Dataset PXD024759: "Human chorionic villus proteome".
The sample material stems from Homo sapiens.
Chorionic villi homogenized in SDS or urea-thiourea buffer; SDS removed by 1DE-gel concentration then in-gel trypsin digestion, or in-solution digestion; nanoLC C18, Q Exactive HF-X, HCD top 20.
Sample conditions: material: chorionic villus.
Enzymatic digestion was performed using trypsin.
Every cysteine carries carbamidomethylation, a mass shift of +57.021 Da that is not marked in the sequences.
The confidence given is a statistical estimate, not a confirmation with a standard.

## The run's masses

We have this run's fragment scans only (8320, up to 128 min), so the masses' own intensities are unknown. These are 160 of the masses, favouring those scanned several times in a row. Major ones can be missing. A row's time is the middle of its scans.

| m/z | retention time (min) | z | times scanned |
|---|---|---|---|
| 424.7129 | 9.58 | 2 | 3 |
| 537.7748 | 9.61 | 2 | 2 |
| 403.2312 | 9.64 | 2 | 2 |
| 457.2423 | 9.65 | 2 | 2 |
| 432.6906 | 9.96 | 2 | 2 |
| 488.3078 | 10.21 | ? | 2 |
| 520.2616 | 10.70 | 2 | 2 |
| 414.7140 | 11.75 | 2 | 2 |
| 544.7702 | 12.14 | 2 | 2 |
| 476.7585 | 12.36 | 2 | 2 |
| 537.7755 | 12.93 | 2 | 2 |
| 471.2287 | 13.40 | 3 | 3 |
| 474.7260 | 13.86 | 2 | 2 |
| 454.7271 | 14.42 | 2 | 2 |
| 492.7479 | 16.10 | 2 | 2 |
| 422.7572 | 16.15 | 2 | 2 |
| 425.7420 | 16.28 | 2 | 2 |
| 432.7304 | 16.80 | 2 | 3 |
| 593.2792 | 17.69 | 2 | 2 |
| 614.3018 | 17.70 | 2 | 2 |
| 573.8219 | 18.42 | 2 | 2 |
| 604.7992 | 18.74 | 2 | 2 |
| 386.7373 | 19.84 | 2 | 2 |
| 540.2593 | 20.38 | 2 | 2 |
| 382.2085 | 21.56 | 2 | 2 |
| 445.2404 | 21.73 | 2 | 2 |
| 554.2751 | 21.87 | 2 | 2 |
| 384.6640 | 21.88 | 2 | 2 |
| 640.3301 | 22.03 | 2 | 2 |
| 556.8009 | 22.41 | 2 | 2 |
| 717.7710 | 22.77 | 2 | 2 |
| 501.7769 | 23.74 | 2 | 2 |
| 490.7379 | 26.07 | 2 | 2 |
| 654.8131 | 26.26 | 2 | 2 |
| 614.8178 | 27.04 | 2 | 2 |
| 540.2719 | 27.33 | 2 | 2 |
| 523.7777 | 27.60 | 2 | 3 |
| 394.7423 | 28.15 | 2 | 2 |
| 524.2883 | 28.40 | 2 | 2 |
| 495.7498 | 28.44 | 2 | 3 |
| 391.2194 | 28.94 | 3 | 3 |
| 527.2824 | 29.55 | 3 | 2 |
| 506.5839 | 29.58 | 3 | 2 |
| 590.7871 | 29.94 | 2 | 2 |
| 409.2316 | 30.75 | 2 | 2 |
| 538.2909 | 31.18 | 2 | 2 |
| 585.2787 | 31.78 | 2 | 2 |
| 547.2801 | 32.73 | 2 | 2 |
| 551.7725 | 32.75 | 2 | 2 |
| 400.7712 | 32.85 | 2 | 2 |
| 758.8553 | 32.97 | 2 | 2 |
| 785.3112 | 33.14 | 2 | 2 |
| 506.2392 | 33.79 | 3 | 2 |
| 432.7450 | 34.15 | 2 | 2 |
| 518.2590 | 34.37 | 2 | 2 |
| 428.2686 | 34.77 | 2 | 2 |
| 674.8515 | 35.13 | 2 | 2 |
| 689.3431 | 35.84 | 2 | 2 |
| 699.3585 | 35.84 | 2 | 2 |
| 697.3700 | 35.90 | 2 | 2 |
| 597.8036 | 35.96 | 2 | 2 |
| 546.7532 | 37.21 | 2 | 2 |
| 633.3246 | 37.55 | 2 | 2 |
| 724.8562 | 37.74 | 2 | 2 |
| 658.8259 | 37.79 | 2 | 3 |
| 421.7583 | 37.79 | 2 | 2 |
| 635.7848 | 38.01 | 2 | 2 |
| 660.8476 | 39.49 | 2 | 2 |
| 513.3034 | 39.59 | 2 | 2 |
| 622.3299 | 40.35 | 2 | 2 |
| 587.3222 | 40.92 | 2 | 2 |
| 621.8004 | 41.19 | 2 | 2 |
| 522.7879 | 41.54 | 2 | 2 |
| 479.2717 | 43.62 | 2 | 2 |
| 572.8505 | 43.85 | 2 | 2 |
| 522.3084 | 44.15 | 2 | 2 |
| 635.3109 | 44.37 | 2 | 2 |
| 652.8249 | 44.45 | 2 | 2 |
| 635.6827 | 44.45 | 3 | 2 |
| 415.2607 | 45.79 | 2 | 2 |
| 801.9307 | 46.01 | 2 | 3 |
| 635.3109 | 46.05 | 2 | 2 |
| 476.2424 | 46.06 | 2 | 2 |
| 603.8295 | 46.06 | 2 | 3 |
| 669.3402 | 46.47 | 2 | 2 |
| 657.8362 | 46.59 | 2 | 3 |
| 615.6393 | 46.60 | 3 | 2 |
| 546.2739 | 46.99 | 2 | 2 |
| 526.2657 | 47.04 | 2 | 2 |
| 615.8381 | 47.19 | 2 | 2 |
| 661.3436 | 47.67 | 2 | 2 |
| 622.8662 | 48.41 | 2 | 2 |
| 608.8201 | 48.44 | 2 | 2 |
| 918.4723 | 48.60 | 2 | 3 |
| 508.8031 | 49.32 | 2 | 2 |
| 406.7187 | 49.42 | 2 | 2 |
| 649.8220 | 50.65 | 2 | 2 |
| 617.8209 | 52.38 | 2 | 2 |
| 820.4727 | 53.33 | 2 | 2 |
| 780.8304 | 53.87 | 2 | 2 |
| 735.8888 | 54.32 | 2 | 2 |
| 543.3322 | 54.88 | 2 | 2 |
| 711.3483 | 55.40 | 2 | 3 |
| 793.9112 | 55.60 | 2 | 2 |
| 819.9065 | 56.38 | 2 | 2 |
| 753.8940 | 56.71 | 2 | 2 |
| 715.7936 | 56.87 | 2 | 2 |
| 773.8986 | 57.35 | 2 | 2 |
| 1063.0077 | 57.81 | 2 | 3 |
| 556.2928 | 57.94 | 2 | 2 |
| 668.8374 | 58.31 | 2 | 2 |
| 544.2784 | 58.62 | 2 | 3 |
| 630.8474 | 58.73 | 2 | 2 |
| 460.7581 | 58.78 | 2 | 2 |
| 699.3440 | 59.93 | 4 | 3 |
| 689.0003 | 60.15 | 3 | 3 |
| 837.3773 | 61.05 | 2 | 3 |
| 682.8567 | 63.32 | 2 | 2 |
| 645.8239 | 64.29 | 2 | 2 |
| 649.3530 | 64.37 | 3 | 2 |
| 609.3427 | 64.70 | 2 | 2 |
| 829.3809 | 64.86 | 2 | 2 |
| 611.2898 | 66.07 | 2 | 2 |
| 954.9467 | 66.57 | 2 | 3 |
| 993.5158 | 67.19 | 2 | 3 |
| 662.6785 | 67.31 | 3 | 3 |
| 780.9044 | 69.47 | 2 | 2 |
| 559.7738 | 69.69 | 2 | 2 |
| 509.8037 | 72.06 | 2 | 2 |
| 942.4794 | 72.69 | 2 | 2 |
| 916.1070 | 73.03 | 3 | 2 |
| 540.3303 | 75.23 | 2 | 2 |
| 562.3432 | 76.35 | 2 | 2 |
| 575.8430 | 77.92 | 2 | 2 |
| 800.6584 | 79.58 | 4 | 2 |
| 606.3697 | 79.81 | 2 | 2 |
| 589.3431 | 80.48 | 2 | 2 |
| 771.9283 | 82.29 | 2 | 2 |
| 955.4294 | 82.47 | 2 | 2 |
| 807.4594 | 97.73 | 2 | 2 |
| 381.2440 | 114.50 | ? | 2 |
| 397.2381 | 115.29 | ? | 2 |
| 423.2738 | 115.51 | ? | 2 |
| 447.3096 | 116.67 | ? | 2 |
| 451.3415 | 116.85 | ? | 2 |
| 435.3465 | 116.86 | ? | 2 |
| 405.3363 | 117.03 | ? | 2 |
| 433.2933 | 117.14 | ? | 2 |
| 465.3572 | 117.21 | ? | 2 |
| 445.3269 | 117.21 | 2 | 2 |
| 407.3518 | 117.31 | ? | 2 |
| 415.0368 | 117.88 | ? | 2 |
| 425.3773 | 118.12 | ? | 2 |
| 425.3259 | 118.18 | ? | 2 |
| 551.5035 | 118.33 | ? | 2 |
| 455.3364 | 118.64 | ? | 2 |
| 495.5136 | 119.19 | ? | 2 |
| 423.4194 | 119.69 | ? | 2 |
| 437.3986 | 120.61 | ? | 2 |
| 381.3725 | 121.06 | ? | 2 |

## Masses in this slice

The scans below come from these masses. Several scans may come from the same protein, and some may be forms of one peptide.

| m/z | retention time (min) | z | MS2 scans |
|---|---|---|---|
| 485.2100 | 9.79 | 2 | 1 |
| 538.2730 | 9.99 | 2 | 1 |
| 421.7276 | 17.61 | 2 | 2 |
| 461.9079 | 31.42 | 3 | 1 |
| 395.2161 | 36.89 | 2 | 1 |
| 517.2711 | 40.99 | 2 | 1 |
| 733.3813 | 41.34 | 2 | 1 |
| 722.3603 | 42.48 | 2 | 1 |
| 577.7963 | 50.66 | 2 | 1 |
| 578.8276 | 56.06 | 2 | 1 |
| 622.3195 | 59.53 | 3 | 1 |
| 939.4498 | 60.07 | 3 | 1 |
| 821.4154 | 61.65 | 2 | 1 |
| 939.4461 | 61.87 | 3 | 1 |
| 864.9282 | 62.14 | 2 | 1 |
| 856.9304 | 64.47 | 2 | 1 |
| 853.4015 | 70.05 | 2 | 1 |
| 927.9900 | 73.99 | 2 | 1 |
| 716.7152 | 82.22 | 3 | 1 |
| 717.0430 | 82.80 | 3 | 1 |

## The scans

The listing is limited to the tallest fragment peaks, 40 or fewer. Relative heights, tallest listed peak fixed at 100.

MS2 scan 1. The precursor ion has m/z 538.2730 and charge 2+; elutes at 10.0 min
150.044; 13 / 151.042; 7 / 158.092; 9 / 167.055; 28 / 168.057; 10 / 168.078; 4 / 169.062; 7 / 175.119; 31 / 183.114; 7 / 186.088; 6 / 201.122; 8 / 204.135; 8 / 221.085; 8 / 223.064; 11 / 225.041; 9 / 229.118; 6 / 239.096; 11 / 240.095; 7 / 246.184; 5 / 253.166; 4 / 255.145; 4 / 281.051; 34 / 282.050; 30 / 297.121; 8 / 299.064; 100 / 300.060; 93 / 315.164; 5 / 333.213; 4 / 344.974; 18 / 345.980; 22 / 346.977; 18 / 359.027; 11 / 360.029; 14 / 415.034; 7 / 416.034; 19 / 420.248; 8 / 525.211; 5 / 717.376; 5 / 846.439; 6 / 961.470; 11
Shortlist:
1) QGQDNLSSVK | 0.90
Protein: Endoplasmic reticulum resident protein 29 (ERP29, P30040)
Fragment ions:
a2: 158.092
b2-H2O: 168.078
b2-NH3: 169.062
b2: 186.088
y2: 246.184
b3-NH3: 297.121
y3: 333.213
y4: 420.248
b5-H2O: 525.211

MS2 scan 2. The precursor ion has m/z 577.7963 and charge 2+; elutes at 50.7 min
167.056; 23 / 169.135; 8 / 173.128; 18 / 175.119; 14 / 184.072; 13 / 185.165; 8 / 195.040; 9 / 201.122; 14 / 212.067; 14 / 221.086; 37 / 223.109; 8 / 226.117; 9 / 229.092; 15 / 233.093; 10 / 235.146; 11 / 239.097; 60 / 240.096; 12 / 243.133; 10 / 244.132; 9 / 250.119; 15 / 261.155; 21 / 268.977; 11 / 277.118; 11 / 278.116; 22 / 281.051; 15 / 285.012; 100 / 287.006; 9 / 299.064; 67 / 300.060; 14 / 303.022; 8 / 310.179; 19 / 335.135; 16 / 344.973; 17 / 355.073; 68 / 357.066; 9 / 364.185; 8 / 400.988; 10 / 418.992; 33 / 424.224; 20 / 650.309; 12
Shortlist:
1) NNLEFIYNK | 0.90
Protein: Dolichyl-diphosphooligosaccharide--protein glycosyltransferase subunit TUSC3 (TUSC3, Q13454)
Fragment ions:
b2-NH3: 212.067
b2: 229.092
y2-NH3: 244.132
y2: 261.155
y3: 424.224

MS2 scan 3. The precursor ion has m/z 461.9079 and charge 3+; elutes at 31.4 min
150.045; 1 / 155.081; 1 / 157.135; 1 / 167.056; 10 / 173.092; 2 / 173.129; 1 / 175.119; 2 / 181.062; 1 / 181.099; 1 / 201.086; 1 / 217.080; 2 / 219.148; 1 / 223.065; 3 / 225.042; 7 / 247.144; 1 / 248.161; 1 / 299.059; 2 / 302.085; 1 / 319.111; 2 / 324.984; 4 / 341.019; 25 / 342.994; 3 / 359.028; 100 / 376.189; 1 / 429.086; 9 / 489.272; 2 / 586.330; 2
Shortlist:
1) M(ox)IQVYFPKEGR | 0.90
Protein: Small ribosomal subunit protein mS22 (MRPS22, P82650)
Fragment ions:
y1: 175.119
y3++: 181.099
y4: 489.272
y5: 586.330

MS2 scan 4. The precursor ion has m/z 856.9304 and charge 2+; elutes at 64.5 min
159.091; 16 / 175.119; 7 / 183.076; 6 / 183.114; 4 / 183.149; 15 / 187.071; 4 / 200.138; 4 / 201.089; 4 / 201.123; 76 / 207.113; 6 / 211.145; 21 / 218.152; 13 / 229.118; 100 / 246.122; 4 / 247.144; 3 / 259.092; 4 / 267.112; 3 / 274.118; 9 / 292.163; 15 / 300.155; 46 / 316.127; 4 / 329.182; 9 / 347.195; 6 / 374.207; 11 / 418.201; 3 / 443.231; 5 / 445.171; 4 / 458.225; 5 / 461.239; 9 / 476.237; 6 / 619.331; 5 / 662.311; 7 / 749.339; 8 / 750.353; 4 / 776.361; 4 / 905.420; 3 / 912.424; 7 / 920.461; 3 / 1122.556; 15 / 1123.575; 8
Shortlist:
1) DLAYKPLYSWEEAK | 0.99
Protein: 3 beta-hydroxysteroid dehydrogenase/Delta 5-->4-isomerase type 1 (HSD3B1, P14060) (or a close relative)
Fragment ions:
imm(W): 159.091
int. EA-H2O: 183.076
int. PL-CO: 183.149
int. EA: 201.089
a2: 201.123
int. PL: 211.145
y2: 218.152
b2: 229.118
int. EE: 259.092
int. SW: 274.118
b3: 300.155
y3-H2O: 329.182
y3: 347.195
int. PLY: 374.207
int. WEE: 445.171
y4-H2O: 458.225
int. PLYS: 461.239
y4: 476.237
y5: 662.311
y6: 749.339
int. PLYSWE: 776.361
y7: 912.424
y9: 1122.556

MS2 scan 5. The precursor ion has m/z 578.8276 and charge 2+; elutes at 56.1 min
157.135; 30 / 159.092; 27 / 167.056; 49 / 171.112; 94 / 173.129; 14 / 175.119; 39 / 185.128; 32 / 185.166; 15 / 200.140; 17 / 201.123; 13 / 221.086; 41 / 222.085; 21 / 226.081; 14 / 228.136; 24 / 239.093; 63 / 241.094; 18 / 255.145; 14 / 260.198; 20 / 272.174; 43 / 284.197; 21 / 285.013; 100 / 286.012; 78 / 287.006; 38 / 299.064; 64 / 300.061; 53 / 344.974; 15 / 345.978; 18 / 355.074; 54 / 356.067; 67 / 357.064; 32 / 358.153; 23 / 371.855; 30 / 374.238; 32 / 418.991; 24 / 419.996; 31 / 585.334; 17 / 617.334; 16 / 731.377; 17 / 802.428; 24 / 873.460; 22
Shortlist:
1) AVLAANGWNLK | 0.99
Protein: 3 beta-hydroxysteroid dehydrogenase/Delta 5-->4-isomerase type 1 (HSD3B1, P14060) (or a close relative)
Fragment ions:
imm(W): 159.092
b2: 171.112
y2: 260.198
b3: 284.197
int. NGW: 358.153
y3: 374.238
y5: 617.334
y6: 731.377
y7: 802.428
y8: 873.460

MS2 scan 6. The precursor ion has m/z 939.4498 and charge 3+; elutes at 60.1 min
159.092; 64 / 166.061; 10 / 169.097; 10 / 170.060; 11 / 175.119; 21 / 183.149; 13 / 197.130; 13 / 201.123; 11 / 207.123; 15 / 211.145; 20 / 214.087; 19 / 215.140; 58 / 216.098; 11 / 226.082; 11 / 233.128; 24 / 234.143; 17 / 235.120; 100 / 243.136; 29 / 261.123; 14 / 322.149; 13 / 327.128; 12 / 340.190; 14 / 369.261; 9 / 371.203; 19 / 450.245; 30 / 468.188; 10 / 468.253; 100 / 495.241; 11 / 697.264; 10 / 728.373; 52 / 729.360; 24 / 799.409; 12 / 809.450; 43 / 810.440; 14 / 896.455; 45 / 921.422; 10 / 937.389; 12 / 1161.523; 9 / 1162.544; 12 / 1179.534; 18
Shortlist:
1) EIIQNGHEEEPLENTWPAPYPHSK picked at isotope +1 | 0.90
Protein: 3 beta-hydroxysteroid dehydrogenase/Delta 5-->4-isomerase type 1 (HSD3B1, P14060)
Fragment ions:
imm(W): 159.092
int. PA: 169.097
int. PL-CO: 183.149
int. PH-CO: 207.123
int. PL: 211.145
a2: 215.140
int. NT: 216.098
int. PY-CO: 233.128
y2: 234.143
int. PH: 235.120
b2: 243.136
int. PY: 261.123
int. PHS: 322.149
y3: 371.203
y4-H2O: 450.245
y4: 468.253
y6: 728.373
y7: 799.409
y8: 896.455
b10-H2O: 1161.523
b10: 1179.534

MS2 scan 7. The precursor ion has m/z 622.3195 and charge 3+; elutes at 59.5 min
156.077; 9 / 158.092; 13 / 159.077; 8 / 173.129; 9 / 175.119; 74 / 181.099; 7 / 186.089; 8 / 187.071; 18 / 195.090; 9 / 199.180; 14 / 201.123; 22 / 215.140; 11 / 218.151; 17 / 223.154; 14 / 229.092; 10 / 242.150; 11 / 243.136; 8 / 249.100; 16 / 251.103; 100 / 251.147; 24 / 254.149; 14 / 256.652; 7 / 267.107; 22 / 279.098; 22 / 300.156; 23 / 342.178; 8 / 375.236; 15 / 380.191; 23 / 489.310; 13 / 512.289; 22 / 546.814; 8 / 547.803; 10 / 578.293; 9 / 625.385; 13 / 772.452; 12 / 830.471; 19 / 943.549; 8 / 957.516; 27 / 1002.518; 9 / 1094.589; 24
Shortlist:
1) DYIEHLHGQFLHSLR | 0.99
Protein: 11-beta-hydroxysteroid dehydrogenase type 2 (HSD11B2, P80365)
Fragment ions:
y1-NH3: 158.092
int. SL-CO: 173.129
y1: 175.119
int. GQ: 186.089
int. HG: 195.090
int. SL: 201.123
int. IE-CO: 215.140
int. IE: 243.136
int. EH-H2O: 249.100
a2: 251.103
y4++: 256.652
int. EH: 267.107
b2: 279.098
y3: 375.236
int. IEH: 380.191
y4: 512.289
y9++: 547.803
y5: 625.385
y6: 772.452
y8: 957.516
y9: 1094.589

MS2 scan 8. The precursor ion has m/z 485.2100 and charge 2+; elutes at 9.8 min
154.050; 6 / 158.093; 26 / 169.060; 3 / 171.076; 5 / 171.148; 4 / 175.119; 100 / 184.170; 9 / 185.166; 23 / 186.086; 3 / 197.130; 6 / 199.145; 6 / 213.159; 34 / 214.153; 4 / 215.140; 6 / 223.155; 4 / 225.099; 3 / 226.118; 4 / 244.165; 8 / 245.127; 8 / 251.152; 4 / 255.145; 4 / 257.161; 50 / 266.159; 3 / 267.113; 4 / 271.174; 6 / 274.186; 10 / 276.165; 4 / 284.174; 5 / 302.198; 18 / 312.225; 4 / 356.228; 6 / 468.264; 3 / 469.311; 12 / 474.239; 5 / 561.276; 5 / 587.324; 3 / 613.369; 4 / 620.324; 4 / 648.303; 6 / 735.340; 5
Shortlist:
1) SM(ox)DNMTVR | 0.95
Protein: Adrenodoxin, mitochondrial (FDX1, P10109)
Fragment ions:
y1-NH3: 158.093
b2-CH4SO: 171.076
y1: 175.119
y4-NH3++: 245.127
y2-NH3: 257.161
y2: 274.186
y5: 620.324
y6: 735.340

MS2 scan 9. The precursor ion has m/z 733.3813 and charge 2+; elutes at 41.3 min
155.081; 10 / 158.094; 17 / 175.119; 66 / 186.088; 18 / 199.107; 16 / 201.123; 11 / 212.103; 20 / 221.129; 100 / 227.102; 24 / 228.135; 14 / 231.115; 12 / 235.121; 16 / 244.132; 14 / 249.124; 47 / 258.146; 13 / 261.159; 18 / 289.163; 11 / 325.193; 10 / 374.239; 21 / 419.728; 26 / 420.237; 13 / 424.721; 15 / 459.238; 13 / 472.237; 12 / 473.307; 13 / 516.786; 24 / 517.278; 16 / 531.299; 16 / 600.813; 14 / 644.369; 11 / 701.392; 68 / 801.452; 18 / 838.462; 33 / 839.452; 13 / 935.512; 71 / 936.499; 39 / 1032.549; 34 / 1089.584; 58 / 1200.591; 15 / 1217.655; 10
Shortlist:
1) NPYRSLVAEFNR | 0.90
Protein: Sialate:O-sulfotransferase 1 (WSCD1, Q658N2)
Fragment ions:
y1-NH3: 158.094
y1: 175.119
b2: 212.103
y2: 289.163
y8-H2O++: 459.238
y8: 935.512

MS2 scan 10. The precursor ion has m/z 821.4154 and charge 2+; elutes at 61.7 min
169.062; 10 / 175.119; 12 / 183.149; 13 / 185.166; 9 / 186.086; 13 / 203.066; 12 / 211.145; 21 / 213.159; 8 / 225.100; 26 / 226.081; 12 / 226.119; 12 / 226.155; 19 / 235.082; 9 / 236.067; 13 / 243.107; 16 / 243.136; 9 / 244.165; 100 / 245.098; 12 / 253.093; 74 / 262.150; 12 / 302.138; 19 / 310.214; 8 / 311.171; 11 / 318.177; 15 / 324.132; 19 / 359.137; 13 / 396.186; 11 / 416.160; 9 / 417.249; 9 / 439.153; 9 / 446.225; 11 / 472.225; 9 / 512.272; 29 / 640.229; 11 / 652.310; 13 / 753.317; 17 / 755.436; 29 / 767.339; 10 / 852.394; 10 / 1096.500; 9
Shortlist:
1) DHADSNIVIM(ox)LVGNK | 0.99
Protein: Ras-related protein Rab-11B (RAB11B, Q15907) (or a close relative)
Fragment ions:
a2: 225.100
b2-H2O: 235.082
b2: 253.093
y3: 318.177
b3: 324.132
y4: 417.249
b4: 439.153
b6: 640.229
b7: 753.317
b8: 852.394

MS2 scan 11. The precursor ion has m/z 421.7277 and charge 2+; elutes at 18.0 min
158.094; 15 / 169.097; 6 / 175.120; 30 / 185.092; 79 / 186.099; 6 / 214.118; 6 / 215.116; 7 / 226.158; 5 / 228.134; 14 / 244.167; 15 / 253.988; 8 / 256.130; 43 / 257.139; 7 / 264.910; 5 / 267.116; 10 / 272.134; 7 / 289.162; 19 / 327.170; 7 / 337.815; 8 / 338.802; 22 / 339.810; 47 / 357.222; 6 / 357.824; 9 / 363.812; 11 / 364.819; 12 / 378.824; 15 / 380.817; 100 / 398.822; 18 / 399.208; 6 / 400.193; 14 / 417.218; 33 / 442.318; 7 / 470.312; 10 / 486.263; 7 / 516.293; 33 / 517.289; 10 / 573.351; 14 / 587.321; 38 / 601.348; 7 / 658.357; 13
Shortlist:
1) (ac)-AAAAVQGGR | 0.99
Protein: Signal peptidase complex subunit 2 (SPCS2, Q15005)
Fragment ions:
y1-NH3: 158.094
y1: 175.120
b2: 185.092
int. AAA: 214.118
y2-NH3: 215.116
a3: 228.134
b3: 256.130
y3-NH3: 272.134
y3: 289.162
b4: 327.170
y4-H2O: 399.208
y4-NH3: 400.193
y4: 417.218
y5: 516.293
y6: 587.321
y7: 658.357

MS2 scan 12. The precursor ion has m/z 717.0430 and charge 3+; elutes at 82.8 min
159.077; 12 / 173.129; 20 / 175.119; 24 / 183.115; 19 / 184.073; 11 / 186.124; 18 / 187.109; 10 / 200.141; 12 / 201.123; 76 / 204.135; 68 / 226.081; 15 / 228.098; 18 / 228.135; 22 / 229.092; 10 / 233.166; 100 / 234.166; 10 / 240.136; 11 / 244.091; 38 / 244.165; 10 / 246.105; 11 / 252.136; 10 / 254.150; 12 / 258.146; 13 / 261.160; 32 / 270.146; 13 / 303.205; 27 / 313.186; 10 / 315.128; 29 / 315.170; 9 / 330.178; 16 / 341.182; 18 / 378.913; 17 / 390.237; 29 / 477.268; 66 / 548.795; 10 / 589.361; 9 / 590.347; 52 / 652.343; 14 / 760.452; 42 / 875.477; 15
Shortlist:
1) FLSASINEALNNN(deam)GILSSVGK | 0.85
2) other | 0.15
Protein: 3 beta-hydroxysteroid dehydrogenase/Delta 5-->4-isomerase type 1 (HSD3B1, P14060) (or a close relative)
Fragment ions:
int. SA: 159.077
int. LS-CO: 173.129
int. LS-H2O: 183.115
y2-H2O: 186.124
y2-NH3: 187.109
int. IN-CO: 200.141
int. LS: 201.123
y2: 204.135
int. NE-H2O: 226.081
int. IN: 228.135
int. NN: 229.092
a2: 233.166
int. NE: 244.091
b2: 261.160
y3: 303.205
int. NEA: 315.128
b3-H2O: 330.178
y4: 390.237
y5: 477.268
y6: 590.347
y8: 760.452
y9: 875.477

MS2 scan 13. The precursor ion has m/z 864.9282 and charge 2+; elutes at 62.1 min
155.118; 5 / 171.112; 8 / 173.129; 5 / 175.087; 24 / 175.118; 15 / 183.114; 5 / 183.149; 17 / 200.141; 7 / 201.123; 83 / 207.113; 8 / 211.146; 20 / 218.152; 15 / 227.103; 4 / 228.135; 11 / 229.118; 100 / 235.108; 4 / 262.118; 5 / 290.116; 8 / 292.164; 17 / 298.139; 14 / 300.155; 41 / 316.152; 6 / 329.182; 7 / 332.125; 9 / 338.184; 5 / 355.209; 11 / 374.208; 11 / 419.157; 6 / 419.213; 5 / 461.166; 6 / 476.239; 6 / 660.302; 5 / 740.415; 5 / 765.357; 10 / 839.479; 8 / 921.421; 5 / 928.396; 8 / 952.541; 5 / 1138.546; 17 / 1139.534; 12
Shortlist:
1) DLAYKPLYSW(ox)EEAK | 0.35
2) other | 0.65
Protein: 3 beta-hydroxysteroid dehydrogenase/Delta 5-->4-isomerase type 1 (HSD3B1, P14060) (or a close relative), if the peptide is right
Fragment ions:
int. PL-CO: 183.149
y2-H2O: 200.141
a2: 201.123
int. AY-CO: 207.113
int. PL: 211.146
y2: 218.152
b2: 229.118
int. AY: 235.108
int. SW(ox)-CO: 262.118
int. SW(ox): 290.116
int. YK: 292.164
b3: 300.155
y3-H2O: 329.182
int. W(ox)E: 332.125
int. PLY: 374.208
int. SW(ox)E: 419.157
int. W(ox)EE: 461.166
y4: 476.239
y5-H2O: 660.302
y7: 928.396
y9: 1138.546

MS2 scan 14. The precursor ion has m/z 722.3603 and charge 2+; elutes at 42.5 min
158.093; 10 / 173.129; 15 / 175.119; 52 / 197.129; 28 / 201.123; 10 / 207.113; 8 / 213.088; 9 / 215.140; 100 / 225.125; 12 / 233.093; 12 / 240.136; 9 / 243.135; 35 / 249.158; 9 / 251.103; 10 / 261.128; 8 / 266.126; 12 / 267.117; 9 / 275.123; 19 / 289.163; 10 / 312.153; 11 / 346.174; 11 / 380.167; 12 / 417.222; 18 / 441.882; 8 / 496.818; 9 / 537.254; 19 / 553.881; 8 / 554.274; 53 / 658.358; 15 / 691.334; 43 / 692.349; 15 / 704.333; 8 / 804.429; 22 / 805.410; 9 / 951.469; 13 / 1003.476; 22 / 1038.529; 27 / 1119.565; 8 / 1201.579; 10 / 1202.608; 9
Shortlist:
1) ELYSFLHHQNR | 0.99
Protein: Uridylate-specific endoribonuclease (ENDOU, P21128)
Fragment ions:
y1-NH3: 158.093
y1: 175.119
a2: 215.140
b2-H2O: 225.125
int. YS-H2O: 233.093
b2: 243.135
int. YS: 251.103
int. HQ: 266.126
y2: 289.163
y5++: 346.174
int. HQN: 380.167
y3: 417.222
y4-NH3: 537.254
y4: 554.274
y5: 691.334
y6: 804.429
y8: 1038.529
y9: 1201.579

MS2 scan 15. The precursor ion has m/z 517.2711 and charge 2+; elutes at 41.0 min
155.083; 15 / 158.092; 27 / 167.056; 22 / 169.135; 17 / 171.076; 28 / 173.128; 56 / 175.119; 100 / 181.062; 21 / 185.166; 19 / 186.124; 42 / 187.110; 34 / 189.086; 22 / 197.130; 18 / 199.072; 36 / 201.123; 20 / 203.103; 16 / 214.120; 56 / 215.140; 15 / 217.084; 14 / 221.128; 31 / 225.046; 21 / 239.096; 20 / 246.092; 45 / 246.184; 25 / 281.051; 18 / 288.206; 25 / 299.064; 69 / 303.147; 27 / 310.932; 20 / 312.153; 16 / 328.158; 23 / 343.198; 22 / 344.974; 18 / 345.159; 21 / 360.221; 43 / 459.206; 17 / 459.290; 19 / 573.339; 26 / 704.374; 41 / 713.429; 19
Shortlist:
1) ESIMNVNVK | 0.99
Protein: 3 beta-hydroxysteroid dehydrogenase/Delta 5-->4-isomerase type 1 (HSD3B1, P14060) (or a close relative)
Fragment ions:
a2: 189.086
b2-H2O: 199.072
b2: 217.084
y2: 246.184
b3-H2O: 312.153
y3-NH3: 343.198
int. MNV: 345.159
y3: 360.221
int. MNVN: 459.206
y4: 459.290
y5: 573.339
y6: 704.374

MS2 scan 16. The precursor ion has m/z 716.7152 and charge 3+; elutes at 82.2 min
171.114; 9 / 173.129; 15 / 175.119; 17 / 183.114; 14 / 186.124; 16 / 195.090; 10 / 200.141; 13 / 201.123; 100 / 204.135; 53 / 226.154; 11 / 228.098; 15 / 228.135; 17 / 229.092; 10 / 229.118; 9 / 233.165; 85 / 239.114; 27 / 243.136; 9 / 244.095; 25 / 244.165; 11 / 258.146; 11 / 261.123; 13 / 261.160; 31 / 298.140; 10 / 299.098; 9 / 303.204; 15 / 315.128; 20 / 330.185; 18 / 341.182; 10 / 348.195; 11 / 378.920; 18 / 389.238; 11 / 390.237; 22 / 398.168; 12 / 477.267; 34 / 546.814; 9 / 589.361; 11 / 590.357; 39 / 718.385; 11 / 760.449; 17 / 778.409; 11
Relative to scan 12, this peptide measures about 0.98 Da lighter. Shared peaks include that scan's b2, y2, y3, y4, y5, y6 and y8.
Shortlist:
1) FLSASINEALNNNGILSSVGK | 0.90
Protein: 3 beta-hydroxysteroid dehydrogenase/Delta 5-->4-isomerase type 1 (HSD3B1, P14060) (or a close relative)
Fragment ions:
int. GI: 171.114
int. LS-CO: 173.129
int. LS-H2O: 183.114
y2-H2O: 186.124
int. IN-CO: 200.141
int. LS: 201.123
y2: 204.135
int. IN: 228.135
int. NN: 229.092
a2: 233.165
int. NE: 244.095
b2: 261.160
y3: 303.204
int. NEA: 315.128
b3-H2O: 330.185
b3: 348.195
y4: 390.237
y5: 477.267
y6: 590.357
y8: 760.449

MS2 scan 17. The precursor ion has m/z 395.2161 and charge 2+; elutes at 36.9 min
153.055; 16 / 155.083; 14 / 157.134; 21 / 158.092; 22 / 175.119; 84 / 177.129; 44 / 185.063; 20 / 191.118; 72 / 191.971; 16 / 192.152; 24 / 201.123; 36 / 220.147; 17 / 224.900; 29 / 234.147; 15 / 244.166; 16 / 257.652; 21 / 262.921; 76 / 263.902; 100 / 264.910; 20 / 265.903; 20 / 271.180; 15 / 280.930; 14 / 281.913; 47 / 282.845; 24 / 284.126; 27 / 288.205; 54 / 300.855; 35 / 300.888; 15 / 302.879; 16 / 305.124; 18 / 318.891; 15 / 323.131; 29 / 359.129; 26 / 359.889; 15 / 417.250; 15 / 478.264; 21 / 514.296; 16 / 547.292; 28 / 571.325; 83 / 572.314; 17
Shortlist:
1) AFGPELR | 0.99
Protein: 3 beta-hydroxysteroid dehydrogenase/Delta 5-->4-isomerase type 1 (HSD3B1, P14060)
Fragment ions:
y1-NH3: 158.092
y1: 175.119
a2: 191.118
y4++: 257.652
y2-NH3: 271.180
int. GPE: 284.126
y2: 288.205
y3: 417.250
y4: 514.296
y5: 571.325

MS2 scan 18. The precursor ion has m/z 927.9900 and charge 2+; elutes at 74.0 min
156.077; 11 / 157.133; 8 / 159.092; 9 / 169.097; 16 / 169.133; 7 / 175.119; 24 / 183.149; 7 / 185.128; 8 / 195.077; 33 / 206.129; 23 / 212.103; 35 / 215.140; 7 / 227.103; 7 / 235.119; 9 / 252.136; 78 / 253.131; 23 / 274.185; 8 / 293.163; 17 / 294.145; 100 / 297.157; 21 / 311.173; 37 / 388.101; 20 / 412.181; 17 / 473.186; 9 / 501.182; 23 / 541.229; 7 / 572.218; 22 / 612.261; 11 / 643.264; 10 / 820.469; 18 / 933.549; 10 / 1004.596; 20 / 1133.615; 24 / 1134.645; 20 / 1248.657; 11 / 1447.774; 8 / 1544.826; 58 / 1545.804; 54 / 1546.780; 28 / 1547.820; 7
Shortlist:
1) NPVPAQDEALYQQLLR | 0.99
Protein: Chloride intracellular channel protein 3 (CLIC3, O95833)
Fragment ions:
int. AL-CO: 157.133
int. PA: 169.097
y1: 175.119
int. AL: 185.128
b2-NH3: 195.077
b2: 212.103
b3-H2O: 293.163
b3-NH3: 294.145
int. PAQ: 297.157
b3: 311.173
int. PAQD: 412.181
int. PAQDE: 541.229
int. PAQDEA: 612.261
y6: 820.469
y7: 933.549
y8: 1004.596
y9: 1133.615
y10: 1248.657
y12: 1447.774
y13: 1544.826

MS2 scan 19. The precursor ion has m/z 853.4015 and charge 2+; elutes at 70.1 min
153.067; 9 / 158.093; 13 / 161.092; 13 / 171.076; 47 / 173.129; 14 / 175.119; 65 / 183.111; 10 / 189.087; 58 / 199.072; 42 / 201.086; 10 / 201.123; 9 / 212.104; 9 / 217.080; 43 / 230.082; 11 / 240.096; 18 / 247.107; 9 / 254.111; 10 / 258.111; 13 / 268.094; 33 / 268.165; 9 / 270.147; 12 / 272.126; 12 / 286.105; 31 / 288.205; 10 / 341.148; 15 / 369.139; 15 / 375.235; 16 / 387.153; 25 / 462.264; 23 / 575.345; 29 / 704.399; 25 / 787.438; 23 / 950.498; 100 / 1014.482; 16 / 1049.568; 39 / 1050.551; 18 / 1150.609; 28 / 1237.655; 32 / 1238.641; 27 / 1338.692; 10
Shortlist:
1) DTSTSTVYM(ox)ELSSLR | 0.99
Protein: Immunoglobulin heavy variable 1-46 (IGHV1-46, P01743)
Fragment ions:
y1-NH3: 158.093
int. TV-CO: 173.129
y1: 175.119
int. TV-H2O: 183.111
a2: 189.087
b2-H2O: 199.072
int. TV: 201.123
b2: 217.080
b3-H2O: 286.105
y2: 288.205
y3: 375.235
b4-H2O: 387.153
y4: 462.264
y5: 575.345
y6: 704.399
y8-CH4SO: 950.498
y8: 1014.482
y10-CH4SO: 1150.609
y12-CH4SO: 1338.692

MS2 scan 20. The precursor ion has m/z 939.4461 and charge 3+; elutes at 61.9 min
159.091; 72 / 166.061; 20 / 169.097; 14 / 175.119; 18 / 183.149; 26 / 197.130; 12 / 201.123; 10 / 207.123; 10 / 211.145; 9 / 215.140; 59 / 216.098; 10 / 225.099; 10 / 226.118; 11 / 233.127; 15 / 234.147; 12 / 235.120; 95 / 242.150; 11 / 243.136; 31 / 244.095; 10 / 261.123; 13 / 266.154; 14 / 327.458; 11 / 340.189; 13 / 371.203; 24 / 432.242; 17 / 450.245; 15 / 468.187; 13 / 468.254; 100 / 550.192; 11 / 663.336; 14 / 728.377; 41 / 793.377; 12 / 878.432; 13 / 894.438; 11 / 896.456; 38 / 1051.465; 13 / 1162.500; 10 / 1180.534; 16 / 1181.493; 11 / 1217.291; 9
Shortlist:
1) EIIQN(deam)GHEEEPLENTWPAPYPHSK | 0.85
2) other | 0.15
Protein: 3 beta-hydroxysteroid dehydrogenase/Delta 5-->4-isomerase type 1 (HSD3B1, P14060)
Fragment ions:
imm(W): 159.091
int. PA: 169.097
int. PL-CO: 183.149
int. PH-CO: 207.123
int. PL: 211.145
a2: 215.140
int. NT: 216.098
int. HS: 225.099
y4-NH3++: 226.118
int. PY-CO: 233.127
y2: 234.147
int. PH: 235.120
int. IQ: 242.150
b2: 243.136
int. PY: 261.123
y3: 371.203
y4-H2O: 450.245
y4: 468.254
y6: 728.377
b7: 793.377
y8: 896.456
b9: 1051.465
b10-H2O: 1162.500
b10: 1180.534

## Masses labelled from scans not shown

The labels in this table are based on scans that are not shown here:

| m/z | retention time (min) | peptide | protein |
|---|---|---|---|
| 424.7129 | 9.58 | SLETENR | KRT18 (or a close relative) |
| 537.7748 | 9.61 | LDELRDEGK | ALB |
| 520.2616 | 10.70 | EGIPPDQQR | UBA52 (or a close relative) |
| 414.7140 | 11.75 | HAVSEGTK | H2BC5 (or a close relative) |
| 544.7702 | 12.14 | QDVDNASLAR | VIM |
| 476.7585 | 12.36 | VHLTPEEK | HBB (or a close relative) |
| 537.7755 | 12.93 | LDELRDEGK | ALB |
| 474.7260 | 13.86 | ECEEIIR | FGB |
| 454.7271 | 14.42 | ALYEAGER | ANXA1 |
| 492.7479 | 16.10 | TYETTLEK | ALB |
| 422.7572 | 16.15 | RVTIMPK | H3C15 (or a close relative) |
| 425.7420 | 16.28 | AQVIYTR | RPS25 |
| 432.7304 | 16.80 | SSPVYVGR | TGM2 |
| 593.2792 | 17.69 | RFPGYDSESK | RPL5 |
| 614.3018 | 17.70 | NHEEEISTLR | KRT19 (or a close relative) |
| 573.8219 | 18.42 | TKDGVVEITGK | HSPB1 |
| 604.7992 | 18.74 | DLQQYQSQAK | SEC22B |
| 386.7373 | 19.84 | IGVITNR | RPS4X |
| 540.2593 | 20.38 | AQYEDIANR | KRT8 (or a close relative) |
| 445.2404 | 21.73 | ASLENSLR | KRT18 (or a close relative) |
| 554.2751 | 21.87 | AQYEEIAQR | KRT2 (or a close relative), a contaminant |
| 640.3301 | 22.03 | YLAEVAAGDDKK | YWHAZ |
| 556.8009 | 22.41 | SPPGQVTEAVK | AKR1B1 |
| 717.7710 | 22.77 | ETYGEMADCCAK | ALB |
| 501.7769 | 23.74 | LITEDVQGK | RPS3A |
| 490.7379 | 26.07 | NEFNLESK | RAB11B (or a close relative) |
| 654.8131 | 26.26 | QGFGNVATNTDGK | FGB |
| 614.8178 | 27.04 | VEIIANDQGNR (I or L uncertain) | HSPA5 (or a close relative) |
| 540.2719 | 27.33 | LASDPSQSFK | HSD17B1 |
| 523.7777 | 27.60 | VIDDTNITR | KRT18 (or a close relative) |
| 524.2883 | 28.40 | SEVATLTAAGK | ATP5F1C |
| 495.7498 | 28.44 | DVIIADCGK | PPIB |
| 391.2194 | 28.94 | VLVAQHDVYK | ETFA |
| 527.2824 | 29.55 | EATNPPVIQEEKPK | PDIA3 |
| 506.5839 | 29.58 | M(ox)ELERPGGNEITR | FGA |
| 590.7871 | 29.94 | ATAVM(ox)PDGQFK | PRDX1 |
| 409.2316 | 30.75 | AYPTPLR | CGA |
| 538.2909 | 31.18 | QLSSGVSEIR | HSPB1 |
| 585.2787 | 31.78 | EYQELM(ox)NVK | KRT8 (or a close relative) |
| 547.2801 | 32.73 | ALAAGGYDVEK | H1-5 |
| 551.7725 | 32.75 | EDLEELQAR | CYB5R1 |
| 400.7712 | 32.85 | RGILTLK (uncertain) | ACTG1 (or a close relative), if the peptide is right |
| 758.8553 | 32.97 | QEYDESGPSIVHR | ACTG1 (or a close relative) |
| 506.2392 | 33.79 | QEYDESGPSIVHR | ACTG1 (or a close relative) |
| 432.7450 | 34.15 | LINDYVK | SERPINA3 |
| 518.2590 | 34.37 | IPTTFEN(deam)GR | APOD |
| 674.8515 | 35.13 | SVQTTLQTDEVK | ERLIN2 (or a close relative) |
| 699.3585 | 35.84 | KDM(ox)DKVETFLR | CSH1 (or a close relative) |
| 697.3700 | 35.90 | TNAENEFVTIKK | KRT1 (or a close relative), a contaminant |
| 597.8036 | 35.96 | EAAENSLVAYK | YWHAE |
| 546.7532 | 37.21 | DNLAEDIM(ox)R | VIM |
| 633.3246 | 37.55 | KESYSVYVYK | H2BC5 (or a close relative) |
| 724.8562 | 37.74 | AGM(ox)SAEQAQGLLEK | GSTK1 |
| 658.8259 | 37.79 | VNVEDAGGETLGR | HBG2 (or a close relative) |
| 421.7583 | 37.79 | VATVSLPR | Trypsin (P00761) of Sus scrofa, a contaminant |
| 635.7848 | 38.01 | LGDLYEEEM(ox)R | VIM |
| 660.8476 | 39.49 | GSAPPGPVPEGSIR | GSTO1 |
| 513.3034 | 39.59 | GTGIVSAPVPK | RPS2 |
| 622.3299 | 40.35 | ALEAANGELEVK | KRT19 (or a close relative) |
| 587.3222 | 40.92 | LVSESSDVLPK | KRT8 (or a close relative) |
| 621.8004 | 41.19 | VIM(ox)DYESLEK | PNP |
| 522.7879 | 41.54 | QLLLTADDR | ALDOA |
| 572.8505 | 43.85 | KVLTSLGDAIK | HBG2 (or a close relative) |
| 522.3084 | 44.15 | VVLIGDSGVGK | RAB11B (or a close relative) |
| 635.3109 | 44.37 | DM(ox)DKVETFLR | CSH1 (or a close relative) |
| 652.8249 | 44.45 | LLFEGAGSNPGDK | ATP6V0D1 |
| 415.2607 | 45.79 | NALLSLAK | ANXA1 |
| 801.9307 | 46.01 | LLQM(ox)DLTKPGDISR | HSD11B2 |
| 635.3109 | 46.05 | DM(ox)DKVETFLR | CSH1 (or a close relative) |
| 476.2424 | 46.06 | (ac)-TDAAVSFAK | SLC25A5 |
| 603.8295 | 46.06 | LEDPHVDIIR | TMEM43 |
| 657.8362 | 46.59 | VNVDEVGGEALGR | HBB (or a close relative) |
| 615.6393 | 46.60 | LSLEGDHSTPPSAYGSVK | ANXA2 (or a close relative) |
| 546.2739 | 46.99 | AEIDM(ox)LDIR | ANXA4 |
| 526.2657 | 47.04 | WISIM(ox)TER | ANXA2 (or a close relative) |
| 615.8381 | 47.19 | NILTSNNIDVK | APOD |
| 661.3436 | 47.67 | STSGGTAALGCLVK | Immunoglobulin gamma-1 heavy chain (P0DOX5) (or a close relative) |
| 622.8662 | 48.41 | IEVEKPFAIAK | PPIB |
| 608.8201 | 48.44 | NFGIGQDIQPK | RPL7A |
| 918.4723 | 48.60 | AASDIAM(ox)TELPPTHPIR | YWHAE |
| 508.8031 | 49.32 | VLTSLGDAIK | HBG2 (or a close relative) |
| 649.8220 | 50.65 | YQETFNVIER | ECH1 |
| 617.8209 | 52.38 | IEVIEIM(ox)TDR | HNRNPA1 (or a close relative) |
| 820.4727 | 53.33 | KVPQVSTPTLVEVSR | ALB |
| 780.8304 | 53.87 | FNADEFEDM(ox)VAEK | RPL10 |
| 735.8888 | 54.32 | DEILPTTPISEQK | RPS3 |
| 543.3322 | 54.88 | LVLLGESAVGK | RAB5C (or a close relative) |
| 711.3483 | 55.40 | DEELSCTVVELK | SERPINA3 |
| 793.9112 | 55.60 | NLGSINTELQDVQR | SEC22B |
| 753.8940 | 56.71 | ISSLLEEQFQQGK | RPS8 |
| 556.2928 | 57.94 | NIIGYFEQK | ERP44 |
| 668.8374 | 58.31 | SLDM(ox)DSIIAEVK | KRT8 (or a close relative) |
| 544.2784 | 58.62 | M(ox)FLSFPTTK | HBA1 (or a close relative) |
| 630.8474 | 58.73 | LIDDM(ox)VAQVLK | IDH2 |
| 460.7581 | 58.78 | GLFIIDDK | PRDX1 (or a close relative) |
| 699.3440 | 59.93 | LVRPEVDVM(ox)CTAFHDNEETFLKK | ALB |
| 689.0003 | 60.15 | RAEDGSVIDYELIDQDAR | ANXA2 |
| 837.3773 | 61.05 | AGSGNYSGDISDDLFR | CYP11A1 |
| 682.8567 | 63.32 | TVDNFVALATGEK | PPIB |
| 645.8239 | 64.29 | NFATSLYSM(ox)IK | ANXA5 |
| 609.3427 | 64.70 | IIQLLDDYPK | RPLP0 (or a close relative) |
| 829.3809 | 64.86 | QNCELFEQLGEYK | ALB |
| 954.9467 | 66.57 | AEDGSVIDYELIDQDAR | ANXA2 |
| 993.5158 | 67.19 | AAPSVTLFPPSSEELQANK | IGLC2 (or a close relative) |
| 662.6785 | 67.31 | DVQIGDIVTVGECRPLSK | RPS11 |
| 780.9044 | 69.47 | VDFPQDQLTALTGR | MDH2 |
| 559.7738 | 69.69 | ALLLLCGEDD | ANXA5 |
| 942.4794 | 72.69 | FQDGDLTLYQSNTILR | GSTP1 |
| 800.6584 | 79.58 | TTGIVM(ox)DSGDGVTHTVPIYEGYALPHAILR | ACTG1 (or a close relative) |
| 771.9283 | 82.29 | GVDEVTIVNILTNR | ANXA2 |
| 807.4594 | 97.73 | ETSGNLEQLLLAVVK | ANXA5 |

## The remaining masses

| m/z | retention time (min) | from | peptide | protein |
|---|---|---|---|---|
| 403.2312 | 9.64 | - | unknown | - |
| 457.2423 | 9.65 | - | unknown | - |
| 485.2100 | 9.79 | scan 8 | SM(ox)DNMTVR | FDX1 |
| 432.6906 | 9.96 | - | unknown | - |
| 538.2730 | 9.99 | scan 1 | QGQDNLSSVK | ERP29 |
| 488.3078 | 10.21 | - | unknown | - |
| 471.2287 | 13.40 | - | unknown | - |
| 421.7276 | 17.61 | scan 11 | (ac)-AAAAVQGGR | SPCS2 |
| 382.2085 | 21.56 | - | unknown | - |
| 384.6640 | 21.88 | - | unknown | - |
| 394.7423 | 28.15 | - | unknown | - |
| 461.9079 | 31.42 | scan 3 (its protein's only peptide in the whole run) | M(ox)IQVYFPKEGR | MRPS22 (rests on one peptide) |
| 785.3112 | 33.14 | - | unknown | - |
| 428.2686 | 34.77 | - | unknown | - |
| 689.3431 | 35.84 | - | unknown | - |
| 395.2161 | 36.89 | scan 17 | AFGPELR | HSD3B1 |
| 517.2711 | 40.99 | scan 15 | ESIMNVNVK | HSD3B1 (or a close relative) |
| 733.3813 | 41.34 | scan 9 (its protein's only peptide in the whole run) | NPYRSLVAEFNR | WSCD1 (rests on one peptide) |
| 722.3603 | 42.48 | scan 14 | ELYSFLHHQNR | ENDOU |
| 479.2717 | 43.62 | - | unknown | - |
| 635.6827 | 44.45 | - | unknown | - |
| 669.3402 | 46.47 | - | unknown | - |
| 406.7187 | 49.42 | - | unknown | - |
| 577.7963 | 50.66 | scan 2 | NNLEFIYNK | TUSC3 |
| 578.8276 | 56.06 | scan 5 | AVLAANGWNLK | HSD3B1 (or a close relative) |
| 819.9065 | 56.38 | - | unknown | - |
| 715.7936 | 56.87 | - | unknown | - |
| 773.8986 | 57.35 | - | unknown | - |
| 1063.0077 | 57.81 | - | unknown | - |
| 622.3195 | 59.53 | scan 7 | DYIEHLHGQFLHSLR | HSD11B2 |
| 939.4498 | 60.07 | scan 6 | EIIQNGHEEEPLENTWPAPYPHSK picked at isotope +1 | HSD3B1 |
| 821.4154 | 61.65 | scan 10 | DHADSNIVIM(ox)LVGNK | RAB11B (or a close relative) |
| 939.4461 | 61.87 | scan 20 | EIIQN(deam)GHEEEPLENTWPAPYPHSK | HSD3B1 |
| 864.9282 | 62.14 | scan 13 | DLAYKPLYSW(ox)EEAK (only a guess) | HSD3B1 (or a close relative), if the peptide is right |
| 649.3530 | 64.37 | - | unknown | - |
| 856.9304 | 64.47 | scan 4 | DLAYKPLYSWEEAK | HSD3B1 (or a close relative) |
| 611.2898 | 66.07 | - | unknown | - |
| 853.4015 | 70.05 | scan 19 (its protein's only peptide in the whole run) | DTSTSTVYM(ox)ELSSLR | IGHV1-46 (rests on one peptide) |
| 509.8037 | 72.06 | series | likely a PEG-type polymer or detergent, in a series with steps of C2H4O | - |
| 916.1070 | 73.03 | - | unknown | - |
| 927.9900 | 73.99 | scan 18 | NPVPAQDEALYQQLLR | CLIC3 |
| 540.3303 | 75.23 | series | likely a PEG-type polymer or detergent, in a series with steps of C2H4O | - |
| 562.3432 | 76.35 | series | likely a PEG-type polymer or detergent, in a series with steps of C2H4O | - |
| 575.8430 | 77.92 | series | likely a PEG-type polymer or detergent, in a series with steps of C2H4O | - |
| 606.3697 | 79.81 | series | likely a PEG-type polymer or detergent, in a series with steps of C2H4O | - |
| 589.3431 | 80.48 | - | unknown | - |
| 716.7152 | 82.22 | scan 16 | FLSASINEALNNNGILSSVGK | HSD3B1 (or a close relative) |
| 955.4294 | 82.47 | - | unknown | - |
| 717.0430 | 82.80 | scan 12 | FLSASINEALNNN(deam)GILSSVGK | HSD3B1 (or a close relative) |
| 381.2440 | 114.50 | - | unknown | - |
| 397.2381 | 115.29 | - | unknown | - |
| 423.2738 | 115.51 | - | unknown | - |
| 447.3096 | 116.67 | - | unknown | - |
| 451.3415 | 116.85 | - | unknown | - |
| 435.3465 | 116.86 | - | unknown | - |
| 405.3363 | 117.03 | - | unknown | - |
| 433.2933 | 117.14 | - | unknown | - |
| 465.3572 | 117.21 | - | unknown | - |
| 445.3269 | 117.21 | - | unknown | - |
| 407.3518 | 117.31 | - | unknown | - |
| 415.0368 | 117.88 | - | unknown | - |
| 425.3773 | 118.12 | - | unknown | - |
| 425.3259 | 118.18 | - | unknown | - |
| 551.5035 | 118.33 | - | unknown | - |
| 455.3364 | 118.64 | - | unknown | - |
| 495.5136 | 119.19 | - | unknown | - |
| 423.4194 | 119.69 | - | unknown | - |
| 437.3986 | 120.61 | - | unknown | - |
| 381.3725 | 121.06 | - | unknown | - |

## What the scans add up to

- Scans 4, 5, 6, 12, 15, 16, 17 and 20: 6 peptides of 3 beta-hydroxysteroid dehydrogenase/Delta 5-->4-isomerase type 1 (HSD3B1, P14060). These scans cover residues 38-44, 95-103, 136-159, 165-175, 197-217 and 337-350 of its 373 residues. 4 of the peptides could also come from a close relative. Scan 13 may belong here too.